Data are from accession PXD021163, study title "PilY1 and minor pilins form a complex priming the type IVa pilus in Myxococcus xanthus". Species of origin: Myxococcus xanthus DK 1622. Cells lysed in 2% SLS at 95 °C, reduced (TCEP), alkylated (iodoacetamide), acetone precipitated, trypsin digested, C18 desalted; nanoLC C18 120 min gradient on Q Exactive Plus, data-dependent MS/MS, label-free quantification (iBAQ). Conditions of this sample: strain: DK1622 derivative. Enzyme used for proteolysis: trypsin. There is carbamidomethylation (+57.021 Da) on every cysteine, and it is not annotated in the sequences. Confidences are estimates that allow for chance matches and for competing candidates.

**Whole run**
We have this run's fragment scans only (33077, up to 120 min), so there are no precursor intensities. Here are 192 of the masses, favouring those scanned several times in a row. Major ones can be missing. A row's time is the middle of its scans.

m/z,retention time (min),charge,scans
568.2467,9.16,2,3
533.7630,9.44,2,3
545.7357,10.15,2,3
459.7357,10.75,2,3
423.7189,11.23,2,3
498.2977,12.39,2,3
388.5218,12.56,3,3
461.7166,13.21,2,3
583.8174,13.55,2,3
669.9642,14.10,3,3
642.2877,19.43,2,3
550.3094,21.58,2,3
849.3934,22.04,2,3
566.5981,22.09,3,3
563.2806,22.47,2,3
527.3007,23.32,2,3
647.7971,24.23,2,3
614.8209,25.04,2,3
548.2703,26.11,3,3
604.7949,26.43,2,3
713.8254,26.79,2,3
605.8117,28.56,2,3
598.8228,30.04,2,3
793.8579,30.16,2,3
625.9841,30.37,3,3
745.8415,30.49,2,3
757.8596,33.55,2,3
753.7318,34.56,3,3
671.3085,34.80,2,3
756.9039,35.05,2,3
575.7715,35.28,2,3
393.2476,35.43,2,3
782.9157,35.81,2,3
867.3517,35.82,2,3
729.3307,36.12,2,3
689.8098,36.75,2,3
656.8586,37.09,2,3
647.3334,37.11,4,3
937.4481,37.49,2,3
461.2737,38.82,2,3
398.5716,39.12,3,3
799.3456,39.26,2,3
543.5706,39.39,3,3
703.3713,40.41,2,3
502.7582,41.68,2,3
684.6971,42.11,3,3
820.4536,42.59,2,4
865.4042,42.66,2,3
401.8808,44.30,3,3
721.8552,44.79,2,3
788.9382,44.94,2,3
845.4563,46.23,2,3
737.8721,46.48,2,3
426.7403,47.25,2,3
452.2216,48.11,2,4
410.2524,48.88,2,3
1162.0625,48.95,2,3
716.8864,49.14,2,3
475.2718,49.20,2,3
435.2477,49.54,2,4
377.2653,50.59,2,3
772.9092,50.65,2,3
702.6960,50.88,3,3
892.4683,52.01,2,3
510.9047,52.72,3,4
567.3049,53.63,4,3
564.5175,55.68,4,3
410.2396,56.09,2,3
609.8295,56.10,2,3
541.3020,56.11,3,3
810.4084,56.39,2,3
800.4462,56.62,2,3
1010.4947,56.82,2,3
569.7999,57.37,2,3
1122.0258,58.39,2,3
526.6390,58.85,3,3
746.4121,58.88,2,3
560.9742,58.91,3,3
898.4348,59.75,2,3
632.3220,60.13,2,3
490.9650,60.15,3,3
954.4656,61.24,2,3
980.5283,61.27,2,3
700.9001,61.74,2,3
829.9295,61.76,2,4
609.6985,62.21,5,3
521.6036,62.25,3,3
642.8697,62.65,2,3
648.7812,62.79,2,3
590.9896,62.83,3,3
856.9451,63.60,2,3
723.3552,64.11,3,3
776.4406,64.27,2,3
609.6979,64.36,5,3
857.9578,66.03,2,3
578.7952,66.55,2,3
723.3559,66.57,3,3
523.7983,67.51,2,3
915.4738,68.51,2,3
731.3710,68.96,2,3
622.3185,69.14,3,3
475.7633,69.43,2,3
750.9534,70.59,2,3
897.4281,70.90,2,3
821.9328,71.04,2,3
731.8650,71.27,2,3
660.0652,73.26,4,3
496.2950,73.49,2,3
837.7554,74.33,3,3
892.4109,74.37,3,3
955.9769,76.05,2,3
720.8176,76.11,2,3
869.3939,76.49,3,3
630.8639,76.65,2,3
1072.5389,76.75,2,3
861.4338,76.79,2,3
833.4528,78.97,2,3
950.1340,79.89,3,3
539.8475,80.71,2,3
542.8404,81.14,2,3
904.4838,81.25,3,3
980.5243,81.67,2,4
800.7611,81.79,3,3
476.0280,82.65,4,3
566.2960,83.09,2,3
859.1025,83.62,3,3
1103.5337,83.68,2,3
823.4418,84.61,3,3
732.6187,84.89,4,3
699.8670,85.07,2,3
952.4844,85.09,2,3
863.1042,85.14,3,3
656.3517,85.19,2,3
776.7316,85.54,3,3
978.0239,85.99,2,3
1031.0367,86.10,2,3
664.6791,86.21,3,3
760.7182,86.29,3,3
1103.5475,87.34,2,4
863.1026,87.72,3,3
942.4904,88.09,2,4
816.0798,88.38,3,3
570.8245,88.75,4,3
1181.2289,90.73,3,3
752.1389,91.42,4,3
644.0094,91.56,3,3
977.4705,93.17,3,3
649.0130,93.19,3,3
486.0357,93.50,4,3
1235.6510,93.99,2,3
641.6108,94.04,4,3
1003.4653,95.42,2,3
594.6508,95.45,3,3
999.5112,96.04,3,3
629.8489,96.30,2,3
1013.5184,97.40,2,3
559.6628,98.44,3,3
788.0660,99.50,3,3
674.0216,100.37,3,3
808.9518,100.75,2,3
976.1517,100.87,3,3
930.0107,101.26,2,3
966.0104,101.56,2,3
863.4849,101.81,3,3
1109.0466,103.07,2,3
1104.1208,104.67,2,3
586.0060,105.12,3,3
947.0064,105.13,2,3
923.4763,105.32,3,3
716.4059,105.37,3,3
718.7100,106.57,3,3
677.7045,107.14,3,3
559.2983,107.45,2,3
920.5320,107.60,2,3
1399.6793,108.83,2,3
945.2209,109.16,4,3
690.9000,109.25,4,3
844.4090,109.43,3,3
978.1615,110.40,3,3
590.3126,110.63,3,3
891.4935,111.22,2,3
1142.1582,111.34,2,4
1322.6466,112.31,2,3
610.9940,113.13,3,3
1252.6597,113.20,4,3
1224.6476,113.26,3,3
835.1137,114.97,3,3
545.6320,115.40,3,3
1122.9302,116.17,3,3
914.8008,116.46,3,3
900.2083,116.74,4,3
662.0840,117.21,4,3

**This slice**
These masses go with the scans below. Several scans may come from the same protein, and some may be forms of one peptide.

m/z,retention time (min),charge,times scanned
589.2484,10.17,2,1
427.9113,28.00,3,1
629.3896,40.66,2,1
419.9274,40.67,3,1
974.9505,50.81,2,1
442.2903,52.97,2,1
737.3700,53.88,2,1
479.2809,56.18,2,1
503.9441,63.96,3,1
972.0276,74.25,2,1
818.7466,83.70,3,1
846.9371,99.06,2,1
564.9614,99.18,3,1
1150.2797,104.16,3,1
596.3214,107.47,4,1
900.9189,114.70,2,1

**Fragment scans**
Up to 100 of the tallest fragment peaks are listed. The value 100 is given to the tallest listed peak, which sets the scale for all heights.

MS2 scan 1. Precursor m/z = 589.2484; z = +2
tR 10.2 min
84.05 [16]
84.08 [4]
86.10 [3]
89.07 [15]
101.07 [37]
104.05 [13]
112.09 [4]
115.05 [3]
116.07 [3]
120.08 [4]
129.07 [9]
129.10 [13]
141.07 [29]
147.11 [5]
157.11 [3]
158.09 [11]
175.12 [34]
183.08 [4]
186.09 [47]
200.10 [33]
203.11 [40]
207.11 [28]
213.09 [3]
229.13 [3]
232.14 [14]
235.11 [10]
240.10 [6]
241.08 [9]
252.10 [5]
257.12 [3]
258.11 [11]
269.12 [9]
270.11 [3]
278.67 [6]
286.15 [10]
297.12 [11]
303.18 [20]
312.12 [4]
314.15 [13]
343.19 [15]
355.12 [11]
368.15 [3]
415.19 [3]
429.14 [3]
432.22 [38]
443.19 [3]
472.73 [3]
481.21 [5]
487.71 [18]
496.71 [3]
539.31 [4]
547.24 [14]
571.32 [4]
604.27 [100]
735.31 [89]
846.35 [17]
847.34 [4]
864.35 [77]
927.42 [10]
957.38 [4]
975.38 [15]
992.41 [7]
Interpretation: GGAQEMGDEAGR
Assignment confidence: very strong
Protein: Tetratricopeptide repeat protein (MXAN_0021, Q1DGB9)
Ion assignments: y1 (175.12) | y2 (232.14) | y3 (303.18) | y4 (432.22) | y5 (547.24) | y6 (604.27) | y7 (735.31) | y8 (864.35) | y9 (992.41) | y9++ (496.71) | b2 (115.05) | b3 (186.09) | b4 (314.15) | b5 (443.19) | y1-H2O (157.11) | y3-NH3 (286.15) | y4-NH3 (415.19) | y8-H2O (846.35) | y9-NH3 (975.38) | y9-H2O++ (487.71) | b4-NH3 (297.12) | a3 (158.09) | internal GA (129.07) | internal AQ (200.10) | internal QE-H2O (240.10) | internal GAQ (257.12) | internal QE (258.11) | imm(E-H2O) (84.05) | imm(Q) (101.07) | imm(M) (104.05) | imm(R-NH3) (112.09)

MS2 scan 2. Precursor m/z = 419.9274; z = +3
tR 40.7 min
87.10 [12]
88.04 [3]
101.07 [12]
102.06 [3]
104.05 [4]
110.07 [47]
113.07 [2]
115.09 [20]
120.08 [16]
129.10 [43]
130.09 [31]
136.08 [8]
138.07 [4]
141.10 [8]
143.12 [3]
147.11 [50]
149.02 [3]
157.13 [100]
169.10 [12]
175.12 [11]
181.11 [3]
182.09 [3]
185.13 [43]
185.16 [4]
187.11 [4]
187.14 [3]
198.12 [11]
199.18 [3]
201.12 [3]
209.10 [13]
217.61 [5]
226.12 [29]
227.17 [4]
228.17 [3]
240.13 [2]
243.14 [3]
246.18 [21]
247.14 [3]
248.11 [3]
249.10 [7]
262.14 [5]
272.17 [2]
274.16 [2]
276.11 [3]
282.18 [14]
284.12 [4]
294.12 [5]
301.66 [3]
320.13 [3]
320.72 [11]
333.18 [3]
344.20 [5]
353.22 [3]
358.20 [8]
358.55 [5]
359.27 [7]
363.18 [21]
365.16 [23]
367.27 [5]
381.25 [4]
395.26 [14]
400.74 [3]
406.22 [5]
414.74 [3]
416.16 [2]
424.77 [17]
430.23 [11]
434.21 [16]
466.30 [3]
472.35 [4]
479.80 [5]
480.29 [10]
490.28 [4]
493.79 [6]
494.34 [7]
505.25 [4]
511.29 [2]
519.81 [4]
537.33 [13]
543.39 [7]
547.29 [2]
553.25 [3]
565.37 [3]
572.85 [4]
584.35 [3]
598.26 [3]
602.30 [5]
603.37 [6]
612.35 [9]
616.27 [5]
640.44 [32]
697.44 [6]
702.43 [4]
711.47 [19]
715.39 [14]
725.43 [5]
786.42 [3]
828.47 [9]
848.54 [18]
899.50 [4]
Interpretation: LAPQHAPALLVK
Assignment confidence: very strong
Protein: Tetratricopeptide repeat protein (MXAN_0021, Q1DGB9)
Ion assignments: y1 (147.11) | y2 (246.18) | y3 (359.27) | y4 (472.35) | y5 (543.39) | y6 (640.44) | y6++ (320.72) | y7 (711.47) | y8 (848.54) | y8++ (424.77) | y10++ (537.33) | y10+++ (358.55) | y11++ (572.85) | b2 (185.13) | b3 (282.18) | b5 (547.29) | b5++ (274.16) | b7 (715.39) | b7++ (358.20) | b8 (786.42) | y1-H2O (129.10) | y1-NH3 (130.09) | y2-H2O (228.17) | y9-NH3++ (480.29) | a2 (157.13) | internal AP-CO (141.10) | internal AP (169.10) | internal HA-CO (181.11) | internal PQ-CO (198.12) | internal LL-CO (199.18) | internal HA (209.10) | internal PQ (226.12) | internal LL (227.17) | internal APA (240.13) | internal APAL (353.22) | internal PQH (363.18) | internal PALL (395.26) | internal APQH (434.21) | internal PQHAPA (602.30) | imm(Q) (101.07) | imm(H) (110.07)

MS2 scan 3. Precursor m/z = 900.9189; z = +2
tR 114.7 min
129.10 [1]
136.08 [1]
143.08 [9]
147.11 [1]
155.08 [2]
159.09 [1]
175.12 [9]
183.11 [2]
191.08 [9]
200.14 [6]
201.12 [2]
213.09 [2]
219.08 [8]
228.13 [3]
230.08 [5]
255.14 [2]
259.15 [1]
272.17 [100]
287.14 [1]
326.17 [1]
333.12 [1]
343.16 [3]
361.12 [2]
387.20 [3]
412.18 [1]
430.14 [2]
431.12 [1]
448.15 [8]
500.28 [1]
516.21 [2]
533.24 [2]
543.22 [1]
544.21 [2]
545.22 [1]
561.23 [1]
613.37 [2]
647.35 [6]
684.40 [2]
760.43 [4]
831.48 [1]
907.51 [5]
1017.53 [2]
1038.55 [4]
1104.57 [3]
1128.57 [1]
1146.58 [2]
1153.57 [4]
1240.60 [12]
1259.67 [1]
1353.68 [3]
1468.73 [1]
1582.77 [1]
Interpretation: SMNDLSDMFLFIDPR
Assignment confidence: very strong
Protein: Type II secretion system protein F domain protein (MXAN_4651, Q1D3F6)
Ion assignments: y1 (175.12) | y2 (272.17) | y3 (387.20) | y4 (500.28) | y5 (647.35) | y6 (760.43) | y7 (907.51) | y8 (1038.55) | y9 (1153.57) | y10 (1240.60) | y11 (1353.68) | y12 (1468.73) | y13 (1582.77) | b2 (219.08) | b3 (333.12) | b4 (448.15) | b5 (561.23) | y2-NH3 (255.14) | b4-H2O (430.14) | b4-NH3 (431.12) | b5-H2O (543.22) | b5-NH3 (544.21) | a2 (191.08) | a5 (533.24) | internal LS-H2O (183.11) | internal LS (201.12) | internal DP (213.09) | internal ND (230.08) | internal IDP (326.17) | internal NDL (343.16) | internal MND (361.12)

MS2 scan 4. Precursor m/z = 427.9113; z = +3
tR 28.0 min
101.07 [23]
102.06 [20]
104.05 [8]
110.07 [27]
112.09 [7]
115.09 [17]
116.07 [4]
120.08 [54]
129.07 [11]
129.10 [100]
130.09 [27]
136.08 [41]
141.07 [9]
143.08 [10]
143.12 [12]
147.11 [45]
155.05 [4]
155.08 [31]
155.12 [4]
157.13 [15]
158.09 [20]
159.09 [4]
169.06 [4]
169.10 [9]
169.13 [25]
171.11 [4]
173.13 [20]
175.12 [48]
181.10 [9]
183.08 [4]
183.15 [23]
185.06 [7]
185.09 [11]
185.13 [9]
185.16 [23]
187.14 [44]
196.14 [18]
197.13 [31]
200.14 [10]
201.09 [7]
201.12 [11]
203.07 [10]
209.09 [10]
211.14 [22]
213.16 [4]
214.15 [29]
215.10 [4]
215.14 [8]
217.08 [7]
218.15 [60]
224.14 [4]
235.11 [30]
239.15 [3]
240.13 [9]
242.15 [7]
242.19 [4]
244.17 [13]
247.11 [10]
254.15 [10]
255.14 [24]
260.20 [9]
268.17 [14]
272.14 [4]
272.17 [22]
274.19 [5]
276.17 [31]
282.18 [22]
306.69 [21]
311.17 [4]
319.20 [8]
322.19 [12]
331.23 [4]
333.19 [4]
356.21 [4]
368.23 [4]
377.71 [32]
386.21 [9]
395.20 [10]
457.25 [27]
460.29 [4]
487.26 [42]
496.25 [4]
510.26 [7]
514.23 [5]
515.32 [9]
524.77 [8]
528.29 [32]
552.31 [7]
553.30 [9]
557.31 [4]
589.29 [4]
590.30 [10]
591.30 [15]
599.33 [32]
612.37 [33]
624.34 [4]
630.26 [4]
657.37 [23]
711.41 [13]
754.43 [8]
Interpretation: QKLEALAAANPR
Assignment confidence: moderate
Protein: Tetratricopeptide repeat protein (MXAN_0021, Q1DGB9), if the peptide is right
Ion assignments: y1 (175.12) | y2 (272.17) | y3 (386.21) | y4 (457.25) | y5 (528.29) | y6 (599.33) | y1-NH3 (158.09) | y2-NH3 (255.14) | b2-H2O (239.15) | b2-NH3 (240.13) | b2-H2O++ (120.08) | b5-H2O (552.31) | b5-NH3 (553.30) | a1 (101.07) | imm(E) (102.06) | imm(R-NH3) (112.09)

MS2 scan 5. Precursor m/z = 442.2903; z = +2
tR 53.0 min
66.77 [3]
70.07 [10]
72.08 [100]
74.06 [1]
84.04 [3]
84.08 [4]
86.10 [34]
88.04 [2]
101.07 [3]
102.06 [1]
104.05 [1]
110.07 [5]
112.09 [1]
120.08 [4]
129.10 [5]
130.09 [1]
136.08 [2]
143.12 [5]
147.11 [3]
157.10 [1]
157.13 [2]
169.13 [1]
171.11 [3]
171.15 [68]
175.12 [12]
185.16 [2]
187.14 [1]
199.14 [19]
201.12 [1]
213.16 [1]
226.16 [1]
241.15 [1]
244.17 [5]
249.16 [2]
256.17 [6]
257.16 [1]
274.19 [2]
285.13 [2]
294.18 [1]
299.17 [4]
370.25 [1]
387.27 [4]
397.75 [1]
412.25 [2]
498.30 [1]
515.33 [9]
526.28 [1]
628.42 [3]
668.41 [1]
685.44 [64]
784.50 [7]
Interpretation: VVGLQLVR
Assignment confidence: very strong
Protein: Tetratricopeptide repeat protein (MXAN_0021, Q1DGB9)
Ion assignments: y1 (175.12) | y2 (274.19) | y3 (387.27) | y4 (515.33) | y5 (628.42) | y6 (685.44) | y7 (784.50) | b2 (199.14) | b3 (256.17) | y2-NH3 (257.16) | y3-NH3 (370.25) | y4-NH3 (498.30) | y6-NH3 (668.41) | a2 (171.15) | internal VG-CO (129.10) | internal GL-CO (143.12) | internal VG (157.10) | internal GL (171.11) | internal LV-CO (185.16) | internal LV (213.16) | internal GLQ (299.17) | internal GLQL (412.25) | imm(V) (72.08) | imm(Q-NH3) (84.04) | imm(L/I) (86.10) | imm(Q) (101.07) | imm(R-NH3) (112.09)

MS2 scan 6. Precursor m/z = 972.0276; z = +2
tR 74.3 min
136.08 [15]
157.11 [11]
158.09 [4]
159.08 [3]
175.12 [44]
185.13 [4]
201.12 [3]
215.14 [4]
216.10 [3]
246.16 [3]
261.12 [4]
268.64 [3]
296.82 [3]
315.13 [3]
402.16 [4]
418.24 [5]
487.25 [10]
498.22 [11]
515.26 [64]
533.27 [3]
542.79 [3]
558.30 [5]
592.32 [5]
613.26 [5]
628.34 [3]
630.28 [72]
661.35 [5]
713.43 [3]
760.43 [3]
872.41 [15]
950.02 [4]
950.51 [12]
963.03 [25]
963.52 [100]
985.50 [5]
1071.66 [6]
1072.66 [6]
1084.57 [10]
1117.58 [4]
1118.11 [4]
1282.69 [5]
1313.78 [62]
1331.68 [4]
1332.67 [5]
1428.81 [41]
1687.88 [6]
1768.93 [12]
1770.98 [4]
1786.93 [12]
Interpretation: RVGSDDLELVVVSTNIAR
Assignment confidence: very strong
Protein: Type II secretion system protein F domain protein (MXAN_4651, Q1D3F6)
Ion assignments: y1 (175.12) | y2 (246.16) | y6 (661.35) | y7 (760.43) | y10 (1071.66) | y12 (1313.78) | y13 (1428.81) | y16 (1687.88) | y17 (1786.93) | b5 (515.26) | b6 (630.28) | b8 (872.41) | b9 (985.50) | b10 (1084.57) | b10++ (542.79) | b11++ (592.32) | b12 (1282.69) | b17 (1768.93) | y1-H2O (157.11) | y1-NH3 (158.09) | b5-NH3 (498.22) | b6-NH3 (613.26) | precursor-H2O++ (963.03) | precursor-NH3++ (963.52) | internal IA (185.13) | internal TN (216.10) | y10 iso1 (1072.66)

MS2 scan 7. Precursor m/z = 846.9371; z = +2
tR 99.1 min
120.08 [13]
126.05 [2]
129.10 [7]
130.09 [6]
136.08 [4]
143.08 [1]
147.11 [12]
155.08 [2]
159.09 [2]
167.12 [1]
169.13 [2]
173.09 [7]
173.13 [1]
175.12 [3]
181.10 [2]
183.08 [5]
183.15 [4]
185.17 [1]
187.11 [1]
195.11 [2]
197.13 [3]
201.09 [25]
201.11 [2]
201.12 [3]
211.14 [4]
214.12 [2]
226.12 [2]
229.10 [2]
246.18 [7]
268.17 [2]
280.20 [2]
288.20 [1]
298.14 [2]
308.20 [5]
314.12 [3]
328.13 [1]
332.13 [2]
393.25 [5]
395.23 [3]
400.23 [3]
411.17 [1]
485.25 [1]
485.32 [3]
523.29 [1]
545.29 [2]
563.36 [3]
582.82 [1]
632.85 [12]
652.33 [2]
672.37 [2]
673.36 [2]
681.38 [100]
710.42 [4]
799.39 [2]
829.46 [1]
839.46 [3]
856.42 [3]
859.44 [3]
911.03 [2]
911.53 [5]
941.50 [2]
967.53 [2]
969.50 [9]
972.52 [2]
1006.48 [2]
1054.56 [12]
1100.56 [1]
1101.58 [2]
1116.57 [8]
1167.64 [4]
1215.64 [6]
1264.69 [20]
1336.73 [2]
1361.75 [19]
Interpretation: EAMPPLSQEFGLFVK
Assignment confidence: very strong
Protein: Type II secretion system protein F domain protein (MXAN_4651, Q1D3F6)
Ion assignments: y1 (147.11) | y2 (246.18) | y3 (393.25) | y5 (563.36) | y6 (710.42) | y7 (839.46) | y8 (967.53) | y9 (1054.56) | y10 (1167.64) | y11 (1264.69) | y11++ (632.85) | y12 (1361.75) | y12++ (681.38) | b2 (201.09) | b3 (332.13) | y1-H2O (129.10) | y1-NH3 (130.09) | y12-H2O++ (672.37) | b2-H2O (183.08) | b3-H2O (314.12) | b4-H2O (411.17) | a2 (173.09) | internal PP-CO (167.12) | internal LS-CO (173.13) | internal PL-CO (183.15) | internal PP (195.11) | internal MP-CO (201.11) | internal LS (201.12) | internal PL (211.14) | internal MP (229.10) | internal PPL (308.20) | internal PPLS (395.23) | internal PPLSQ (523.29) | internal PPLSQE (652.33) | imm(F) (120.08)

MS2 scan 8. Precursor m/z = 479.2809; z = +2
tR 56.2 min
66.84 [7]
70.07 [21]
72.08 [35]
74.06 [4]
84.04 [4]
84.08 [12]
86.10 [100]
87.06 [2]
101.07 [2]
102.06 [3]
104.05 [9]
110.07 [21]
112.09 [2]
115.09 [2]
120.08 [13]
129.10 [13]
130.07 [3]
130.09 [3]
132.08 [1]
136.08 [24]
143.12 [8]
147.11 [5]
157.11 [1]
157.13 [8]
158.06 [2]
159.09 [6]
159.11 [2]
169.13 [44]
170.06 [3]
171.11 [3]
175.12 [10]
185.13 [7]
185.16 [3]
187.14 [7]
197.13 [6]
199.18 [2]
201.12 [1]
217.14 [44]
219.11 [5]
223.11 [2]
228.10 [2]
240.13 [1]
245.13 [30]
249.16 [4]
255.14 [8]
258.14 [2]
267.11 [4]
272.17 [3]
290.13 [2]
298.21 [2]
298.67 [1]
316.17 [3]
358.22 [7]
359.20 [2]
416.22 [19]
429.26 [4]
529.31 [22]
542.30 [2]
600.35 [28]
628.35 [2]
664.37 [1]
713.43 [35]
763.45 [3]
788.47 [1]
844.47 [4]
Interpretation: LMLALGSPR
Assignment confidence: very strong
Protein: Tetratricopeptide repeat protein (MXAN_0021, Q1DGB9)
Ion assignments: y1 (175.12) | y2 (272.17) | y3 (359.20) | y4 (416.22) | y5 (529.31) | y6 (600.35) | y7 (713.43) | y8 (844.47) | b2 (245.13) | b3 (358.22) | y1-H2O (157.11) | y2-NH3 (255.14) | a2 (217.14) | internal LG-CO (143.12) | internal LA-CO (157.13) | internal LG (171.11) | internal LA (185.13) | internal LGS-H2O (240.13) | internal LGS (258.14) | internal LAL (298.21) | internal MLA (316.17) | imm(P) (70.07) | imm(L/I) (86.10) | imm(M) (104.05) | imm(R-NH3) (112.09)

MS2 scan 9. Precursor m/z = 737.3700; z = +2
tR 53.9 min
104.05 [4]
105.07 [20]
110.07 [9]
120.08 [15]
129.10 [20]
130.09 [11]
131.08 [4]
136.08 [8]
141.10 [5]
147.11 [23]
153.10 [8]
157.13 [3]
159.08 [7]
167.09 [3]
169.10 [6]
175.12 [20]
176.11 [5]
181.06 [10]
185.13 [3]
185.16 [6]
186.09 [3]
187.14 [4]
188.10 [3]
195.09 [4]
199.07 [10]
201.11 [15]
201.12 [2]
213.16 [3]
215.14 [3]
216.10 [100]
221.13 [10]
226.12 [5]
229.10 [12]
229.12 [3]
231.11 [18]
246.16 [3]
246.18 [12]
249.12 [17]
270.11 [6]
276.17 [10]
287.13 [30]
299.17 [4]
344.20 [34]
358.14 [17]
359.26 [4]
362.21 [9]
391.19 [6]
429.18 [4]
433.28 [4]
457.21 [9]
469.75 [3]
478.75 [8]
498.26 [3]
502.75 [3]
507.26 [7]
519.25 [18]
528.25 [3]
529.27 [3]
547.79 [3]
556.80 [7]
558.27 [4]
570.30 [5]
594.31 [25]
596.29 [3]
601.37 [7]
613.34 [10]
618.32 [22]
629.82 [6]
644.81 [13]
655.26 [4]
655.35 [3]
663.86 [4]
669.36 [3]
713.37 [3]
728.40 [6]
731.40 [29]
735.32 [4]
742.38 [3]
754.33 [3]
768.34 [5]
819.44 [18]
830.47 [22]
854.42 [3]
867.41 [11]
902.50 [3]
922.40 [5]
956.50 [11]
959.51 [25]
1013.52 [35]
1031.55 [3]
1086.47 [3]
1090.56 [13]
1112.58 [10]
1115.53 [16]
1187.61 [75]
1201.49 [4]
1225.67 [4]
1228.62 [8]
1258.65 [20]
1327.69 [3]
Interpretation: SQAPMEVLVQTDR
Assignment confidence: very strong
Protein: Tetratricopeptide repeat protein (MXAN_0021, Q1DGB9)
Ion assignments: y1 (175.12) | y3 (391.19) | y4 (519.25) | y5 (618.32) | y6 (731.40) | y7 (830.47) | y8 (959.51) | y9 (1090.56) | y10 (1187.61) | y10++ (594.31) | y11 (1258.65) | y11++ (629.82) | b2 (216.10) | b3 (287.13) | b2-NH3 (199.07) | b3-NH3 (270.11) | a2 (188.10) | internal AP-CO (141.10) | internal AP (169.10) | internal VL-CO (185.16) | internal PM-CO (201.11) | internal EV-CO (201.12) | internal VL (213.16) | internal PM (229.10) | internal EV (229.12) | internal PME (358.14) | internal APME (429.18) | internal PMEV (457.21) | internal PMEVL (570.30) | internal PMEVLV (669.36) | imm(M) (104.05)

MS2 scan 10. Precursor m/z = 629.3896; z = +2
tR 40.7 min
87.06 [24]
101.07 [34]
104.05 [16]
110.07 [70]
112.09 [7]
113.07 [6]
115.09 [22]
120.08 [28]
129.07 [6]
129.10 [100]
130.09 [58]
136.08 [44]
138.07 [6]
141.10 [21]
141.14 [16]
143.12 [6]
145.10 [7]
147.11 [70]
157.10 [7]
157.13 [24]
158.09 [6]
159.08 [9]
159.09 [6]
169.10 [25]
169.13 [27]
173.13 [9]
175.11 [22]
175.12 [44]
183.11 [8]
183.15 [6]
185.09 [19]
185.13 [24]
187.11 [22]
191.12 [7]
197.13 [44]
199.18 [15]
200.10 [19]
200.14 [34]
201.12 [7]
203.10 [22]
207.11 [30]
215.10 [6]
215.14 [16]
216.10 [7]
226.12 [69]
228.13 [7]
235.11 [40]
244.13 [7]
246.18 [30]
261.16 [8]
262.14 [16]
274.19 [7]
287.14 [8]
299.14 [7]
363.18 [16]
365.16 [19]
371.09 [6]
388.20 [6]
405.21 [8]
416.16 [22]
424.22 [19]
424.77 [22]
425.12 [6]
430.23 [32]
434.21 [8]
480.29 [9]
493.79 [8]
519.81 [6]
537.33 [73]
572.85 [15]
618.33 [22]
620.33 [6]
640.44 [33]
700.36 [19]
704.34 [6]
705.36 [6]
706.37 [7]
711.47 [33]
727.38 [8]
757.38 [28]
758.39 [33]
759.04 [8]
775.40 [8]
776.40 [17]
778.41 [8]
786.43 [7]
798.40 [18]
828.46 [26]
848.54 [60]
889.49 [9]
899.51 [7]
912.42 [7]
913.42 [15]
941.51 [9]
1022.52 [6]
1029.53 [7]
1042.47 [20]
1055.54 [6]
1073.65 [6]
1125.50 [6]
Same neutral mass as scan 2, at another charge and at about the same time. Shared peaks include scan 2's y1, y2, y6, y7, y8, y8++, y10++ and y11++.
Interpretation: LAPQHAPALLVK
Assignment confidence: very strong
Protein: Tetratricopeptide repeat protein (MXAN_0021, Q1DGB9)
Ion assignments: y1 (147.11) | y2 (246.18) | y6 (640.44) | y7 (711.47) | y8 (848.54) | y8++ (424.77) | y10 (1073.65) | y10++ (537.33) | y11++ (572.85) | b2 (185.13) | b6 (618.33) | b8 (786.43) | b9 (899.51) | y1-H2O (129.10) | y1-NH3 (130.09) | y9-NH3++ (480.29) | a2 (157.13) | internal PQH (363.18) | internal APQH (434.21) | imm(Q) (101.07) | imm(H) (110.07)

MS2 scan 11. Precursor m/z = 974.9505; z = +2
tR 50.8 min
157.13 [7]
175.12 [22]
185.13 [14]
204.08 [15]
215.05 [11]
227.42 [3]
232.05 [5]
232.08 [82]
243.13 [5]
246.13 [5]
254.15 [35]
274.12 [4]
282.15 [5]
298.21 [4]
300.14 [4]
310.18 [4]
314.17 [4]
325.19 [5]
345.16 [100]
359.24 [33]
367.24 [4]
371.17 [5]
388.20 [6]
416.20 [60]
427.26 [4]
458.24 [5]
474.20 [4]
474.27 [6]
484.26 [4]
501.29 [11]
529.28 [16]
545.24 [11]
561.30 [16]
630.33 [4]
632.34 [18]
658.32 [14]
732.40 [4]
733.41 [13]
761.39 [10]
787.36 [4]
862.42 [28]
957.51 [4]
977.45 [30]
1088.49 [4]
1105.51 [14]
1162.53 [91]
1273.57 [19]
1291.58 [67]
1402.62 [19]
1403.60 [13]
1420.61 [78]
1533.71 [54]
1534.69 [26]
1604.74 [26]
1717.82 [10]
Interpretation: ACLALEEGQDTEASDALR
Assignment confidence: very strong
Protein: Tetratricopeptide repeat protein (MXAN_0021, Q1DGB9)
Ion assignments: y1 (175.12) | y3 (359.24) | y4 (474.27) | y5 (561.30) | y6 (632.34) | y7 (761.39) | y8 (862.42) | y9 (977.45) | y10 (1105.51) | y11 (1162.53) | y12 (1291.58) | y13 (1420.61) | y14 (1533.71) | y15 (1604.74) | y16 (1717.82) | b2 (232.08) | b3 (345.16) | b4 (416.20) | b5 (529.28) | b6 (658.32) | b7 (787.36) | y10-NH3 (1088.49) | y12-H2O (1273.57) | y13-H2O (1402.62) | y13-NH3 (1403.60) | a2 (204.08) | a4 (388.20) | a5 (501.29) | a6 (630.33) | internal LA-CO (157.13) | internal LA (185.13) | internal LE (243.13) | internal CL-CO (246.13) | internal CL (274.12) | internal LAL (298.21) | internal ALE (314.17) | internal LALE (427.26) | internal CLAL (458.24)

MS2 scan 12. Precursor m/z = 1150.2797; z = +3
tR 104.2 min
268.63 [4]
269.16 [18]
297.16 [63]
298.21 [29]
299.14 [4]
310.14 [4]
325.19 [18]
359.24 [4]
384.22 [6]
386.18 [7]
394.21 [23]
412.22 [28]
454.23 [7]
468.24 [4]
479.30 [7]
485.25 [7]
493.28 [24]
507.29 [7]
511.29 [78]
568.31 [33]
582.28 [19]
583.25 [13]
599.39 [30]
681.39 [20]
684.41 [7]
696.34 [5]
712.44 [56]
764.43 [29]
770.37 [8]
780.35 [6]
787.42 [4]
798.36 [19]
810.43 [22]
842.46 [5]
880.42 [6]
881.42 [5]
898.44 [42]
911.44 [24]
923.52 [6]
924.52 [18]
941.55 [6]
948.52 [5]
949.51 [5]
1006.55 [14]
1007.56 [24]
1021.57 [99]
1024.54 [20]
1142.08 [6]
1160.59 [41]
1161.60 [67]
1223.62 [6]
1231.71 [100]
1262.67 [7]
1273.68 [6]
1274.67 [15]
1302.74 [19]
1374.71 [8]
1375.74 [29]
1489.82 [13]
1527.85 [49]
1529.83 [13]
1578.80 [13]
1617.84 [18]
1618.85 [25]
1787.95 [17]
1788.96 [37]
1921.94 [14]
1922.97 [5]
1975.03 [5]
Interpretation: QAWVDLGQPDLQQSELLPGAAPLPPDPAIAAAAK
Assignment confidence: strong
Protein: Tetratricopeptide repeat protein (MXAN_0021, Q1DGB9)
Ion assignments: y8 (712.44) | y10 (924.52) | y11 (1021.57) | y11++ (511.29) | y13 (1231.71) | y14 (1302.74) | y17 (1527.85) | y17++ (764.43) | b3 (386.18) | b4 (485.25) | b7 (770.37) | b8 (898.44) | b11 (1223.62) | b17 (1921.94) | y9-NH3 (810.43) | b5-NH3 (583.25) | b6-NH3 (696.34) | b8-H2O (880.42) | b8-NH3 (881.42) | internal PGAA (297.16) | internal PPD (310.14) | internal PGAAP (394.21) | internal QPDL (454.23) | internal PGAAPL (507.29)

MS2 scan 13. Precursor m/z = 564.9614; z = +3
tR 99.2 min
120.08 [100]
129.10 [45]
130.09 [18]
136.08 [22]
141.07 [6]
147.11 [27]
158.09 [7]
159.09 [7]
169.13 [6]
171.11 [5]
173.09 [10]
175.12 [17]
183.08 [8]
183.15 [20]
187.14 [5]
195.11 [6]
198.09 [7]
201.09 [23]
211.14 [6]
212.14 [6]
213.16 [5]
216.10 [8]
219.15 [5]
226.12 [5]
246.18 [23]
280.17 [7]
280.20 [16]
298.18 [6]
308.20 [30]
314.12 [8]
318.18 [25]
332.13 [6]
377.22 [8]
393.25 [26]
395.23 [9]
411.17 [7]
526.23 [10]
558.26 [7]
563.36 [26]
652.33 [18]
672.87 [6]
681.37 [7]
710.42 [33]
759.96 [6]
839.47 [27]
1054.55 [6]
Same neutral mass as scan 7, in a different charge state and at about the same time. The peaks in common include scan 7's y1, y2, y3, y5, y6, y7, y9 and y12++.
Interpretation: EAMPPLSQEFGLFVK
Assignment confidence: very strong
Protein: Type II secretion system protein F domain protein (MXAN_4651, Q1D3F6)
Ion assignments: y1 (147.11) | y2 (246.18) | y3 (393.25) | y5 (563.36) | y6 (710.42) | y7 (839.47) | y9 (1054.55) | y12++ (681.37) | b2 (201.09) | b3 (332.13) | b5 (526.23) | y1-H2O (129.10) | y1-NH3 (130.09) | b2-H2O (183.08) | b3-H2O (314.12) | b4-H2O (411.17) | a2 (173.09) | internal GL (171.11) | internal PL-CO (183.15) | internal PP (195.11) | internal SQ-H2O (198.09) | internal PL (211.14) | internal SQ (216.10) | internal PLS-H2O (280.17) | internal PLS (298.18) | internal PPL (308.20) | internal FGL (318.18) | internal PPLS (395.23) | internal PPLSQE (652.33) | imm(F) (120.08)

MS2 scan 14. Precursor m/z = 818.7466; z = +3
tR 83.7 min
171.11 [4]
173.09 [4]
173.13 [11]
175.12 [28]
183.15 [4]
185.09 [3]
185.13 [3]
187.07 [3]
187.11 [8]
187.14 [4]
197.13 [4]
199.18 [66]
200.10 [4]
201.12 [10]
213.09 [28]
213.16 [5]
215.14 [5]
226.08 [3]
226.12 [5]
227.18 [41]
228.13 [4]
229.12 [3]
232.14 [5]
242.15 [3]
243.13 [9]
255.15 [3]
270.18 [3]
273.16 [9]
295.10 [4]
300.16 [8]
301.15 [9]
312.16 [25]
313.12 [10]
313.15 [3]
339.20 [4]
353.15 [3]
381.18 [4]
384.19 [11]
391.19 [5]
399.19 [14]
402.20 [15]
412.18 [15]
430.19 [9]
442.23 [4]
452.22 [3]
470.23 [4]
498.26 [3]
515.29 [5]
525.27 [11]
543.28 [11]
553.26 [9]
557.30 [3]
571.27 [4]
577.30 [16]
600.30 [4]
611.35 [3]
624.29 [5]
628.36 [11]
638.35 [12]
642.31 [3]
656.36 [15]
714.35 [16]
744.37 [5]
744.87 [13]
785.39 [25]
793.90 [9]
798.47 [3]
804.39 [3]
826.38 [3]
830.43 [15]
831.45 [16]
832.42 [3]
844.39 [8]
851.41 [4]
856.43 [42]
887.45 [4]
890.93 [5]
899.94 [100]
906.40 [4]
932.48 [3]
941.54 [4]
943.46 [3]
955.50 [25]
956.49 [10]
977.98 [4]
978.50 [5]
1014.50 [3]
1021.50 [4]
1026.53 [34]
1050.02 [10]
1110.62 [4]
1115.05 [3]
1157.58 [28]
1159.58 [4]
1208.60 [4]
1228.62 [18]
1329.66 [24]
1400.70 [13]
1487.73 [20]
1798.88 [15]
Interpretation: LLEGSGVPDVSATAMAVAAHSVTDR
Assignment confidence: very strong
Protein: Tetratricopeptide repeat protein (MXAN_0021, Q1DGB9)
Ion assignments: y1 (175.12) | y3 (391.19) | y5 (577.30) | y6 (714.35) | y7 (785.39) | y8 (856.43) | y9 (955.50) | y10 (1026.53) | y11 (1157.58) | y12 (1228.62) | y13 (1329.66) | y14 (1400.70) | y15 (1487.73) | y15++ (744.37) | y16++ (793.90) | y17++ (851.41) | y18 (1798.88) | y18++ (899.94) | y20++ (977.98) | y21++ (1021.50) | y22++ (1050.02) | b2 (227.18) | b6 (557.30) | b7 (656.36) | y18-H2O++ (890.93) | b7-H2O (638.35) | b13-H2O (1208.60) | a2 (199.18) | a7 (628.36) | internal AV (171.11) | internal AT (173.09) | internal VT-CO (173.13) | internal PD-CO (185.09) | internal EG (187.07) | internal VS (187.11) | internal VP (197.13) | internal VT (201.12) | internal PD (213.09) | internal LE-CO (215.14) | internal AVA (242.15) | internal LE (243.13) | internal LEG (300.16) | internal GSGV (301.15) | internal VPD (312.16) | internal PDVS (399.19) | internal PDVSA (470.23) | internal PDVSAT (571.27)

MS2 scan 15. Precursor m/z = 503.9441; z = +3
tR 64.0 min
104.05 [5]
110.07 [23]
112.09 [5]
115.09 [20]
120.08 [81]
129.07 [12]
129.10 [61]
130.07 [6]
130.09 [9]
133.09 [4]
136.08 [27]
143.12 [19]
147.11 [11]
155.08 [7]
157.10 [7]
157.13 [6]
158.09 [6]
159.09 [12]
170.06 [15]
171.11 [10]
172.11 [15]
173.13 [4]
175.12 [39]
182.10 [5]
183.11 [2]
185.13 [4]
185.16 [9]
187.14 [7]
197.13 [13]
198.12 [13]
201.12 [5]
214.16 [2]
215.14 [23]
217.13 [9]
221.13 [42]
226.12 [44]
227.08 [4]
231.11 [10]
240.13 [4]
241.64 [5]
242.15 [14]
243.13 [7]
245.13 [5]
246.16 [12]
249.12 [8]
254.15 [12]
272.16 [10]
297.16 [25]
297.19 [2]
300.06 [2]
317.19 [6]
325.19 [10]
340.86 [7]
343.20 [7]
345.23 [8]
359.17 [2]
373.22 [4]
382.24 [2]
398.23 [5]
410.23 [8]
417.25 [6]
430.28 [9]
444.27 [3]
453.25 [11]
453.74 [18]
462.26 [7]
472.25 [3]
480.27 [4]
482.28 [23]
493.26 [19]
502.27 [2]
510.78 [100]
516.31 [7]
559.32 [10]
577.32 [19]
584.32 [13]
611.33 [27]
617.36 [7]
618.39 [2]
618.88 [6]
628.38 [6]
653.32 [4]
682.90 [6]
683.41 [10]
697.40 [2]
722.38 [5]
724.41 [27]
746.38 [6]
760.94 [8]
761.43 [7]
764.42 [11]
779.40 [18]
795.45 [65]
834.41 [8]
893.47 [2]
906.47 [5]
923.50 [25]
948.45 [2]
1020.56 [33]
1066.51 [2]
Interpretation: AGLTFPQAIEHVAR
Assignment confidence: very strong
Protein: Type II secretion system protein F domain protein (MXAN_4651, Q1D3F6)
Ion assignments: y1 (175.12) | y2 (246.16) | y3 (345.23) | y4 (482.28) | y4++ (241.64) | y5 (611.33) | y6 (724.41) | y7 (795.45) | y7++ (398.23) | y8 (923.50) | y8++ (462.26) | y9 (1020.56) | y9++ (510.78) | y10++ (584.32) | y13+++ (480.27) | b2 (129.07) | b3 (242.15) | b4 (343.20) | y1-NH3 (158.09) | y8-NH3 (906.47) | y8-H2O++ (453.25) | y8-NH3++ (453.74) | y9-NH3++ (502.27) | b4-H2O (325.19) | b5-H2O (472.25) | a3 (214.16) | internal GL-CO (143.12) | internal AI-CO (157.13) | internal GL (171.11) | internal AI (185.13) | internal LT-CO (187.14) | internal LT-H2O (197.13) | internal PQ-CO (198.12) | internal LT (215.14) | internal FP-CO (217.13) | internal TF-CO (221.13) | internal PQ (226.12) | internal TF-H2O (231.11) | internal IE (243.13) | internal FP (245.13) | internal TF (249.12) | internal GLT-H2O (254.15) | internal GLT (272.16) | internal PQA (297.16) | imm(H) (110.07) | imm(R-NH3) (112.09) | imm(F) (120.08)

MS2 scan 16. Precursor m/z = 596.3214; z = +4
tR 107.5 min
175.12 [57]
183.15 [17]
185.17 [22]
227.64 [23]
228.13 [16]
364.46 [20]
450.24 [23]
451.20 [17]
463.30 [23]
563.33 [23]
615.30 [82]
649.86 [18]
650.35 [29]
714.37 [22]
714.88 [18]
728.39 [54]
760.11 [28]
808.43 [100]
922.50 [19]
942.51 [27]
Interpretation: VLHISSGNLYGGIETLLHTMAR
Assignment confidence: strong
Protein: Glycosyl transferase, group 1 family protein (MXAN_1027, Q1DDI5)
Ion assignments: y1 (175.12) | y5 (615.30) | y6 (728.39) | y8 (942.51) | y12++ (649.86) | b4 (463.30) | b8 (808.43) | a2 (185.17) | internal NL (228.13)

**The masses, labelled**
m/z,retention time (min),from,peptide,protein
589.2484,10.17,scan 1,GGAQEMGDEAGR,Tetratricopeptide repeat protein (Q1DGB9)
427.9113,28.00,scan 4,QKLEALAAANPR (uncertain),"Tetratricopeptide repeat protein (Q1DGB9), if the peptide is right"
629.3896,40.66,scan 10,LAPQHAPALLVK,Tetratricopeptide repeat protein (Q1DGB9)
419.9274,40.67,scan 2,LAPQHAPALLVK,Tetratricopeptide repeat protein (Q1DGB9)
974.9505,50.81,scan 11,ACLALEEGQDTEASDALR,Tetratricopeptide repeat protein (Q1DGB9)
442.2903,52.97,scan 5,VVGLQLVR,Tetratricopeptide repeat protein (Q1DGB9)
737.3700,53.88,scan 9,SQAPMEVLVQTDR,Tetratricopeptide repeat protein (Q1DGB9)
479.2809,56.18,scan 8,LMLALGSPR,Tetratricopeptide repeat protein (Q1DGB9)
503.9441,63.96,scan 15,AGLTFPQAIEHVAR,Type II secretion system protein F domain protein (Q1D3F6)
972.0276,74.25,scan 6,RVGSDDLELVVVSTNIAR,Type II secretion system protein F domain protein (Q1D3F6)
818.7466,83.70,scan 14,LLEGSGVPDVSATAMAVAAHSVTDR,Tetratricopeptide repeat protein (Q1DGB9)
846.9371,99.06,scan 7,EAMPPLSQEFGLFVK,Type II secretion system protein F domain protein (Q1D3F6)
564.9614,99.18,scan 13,EAMPPLSQEFGLFVK,Type II secretion system protein F domain protein (Q1D3F6)
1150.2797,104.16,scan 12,QAWVDLGQPDLQQSELLPGAAPLPPDPAIAAAAK,Tetratricopeptide repeat protein (Q1DGB9)
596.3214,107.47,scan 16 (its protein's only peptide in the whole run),VLHISSGNLYGGIETLLHTMAR,"Glycosyl transferase, group 1 family protein (Q1DDI5) (rests on one peptide)"
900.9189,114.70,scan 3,SMNDLSDMFLFIDPR,Type II secretion system protein F domain protein (Q1D3F6)

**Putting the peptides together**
- Scans 1, 2, 5, 8, 9, 10, 11, 12 and 14: 8 peptides of Tetratricopeptide repeat protein (MXAN_0021, Q1DGB9). These scans cover residues 107-119, 142-171, 206-239, 252-260, 370-394 and 439-458 of its 521 residues. Scan 4 may belong here too.
- Scans 3, 6, 7, 13 and 15: 4 peptides of Type II secretion system protein F domain protein (MXAN_4651, Q1D3F6). These scans cover residues 40-54, 123-151 and 169-186 of its 281 residues.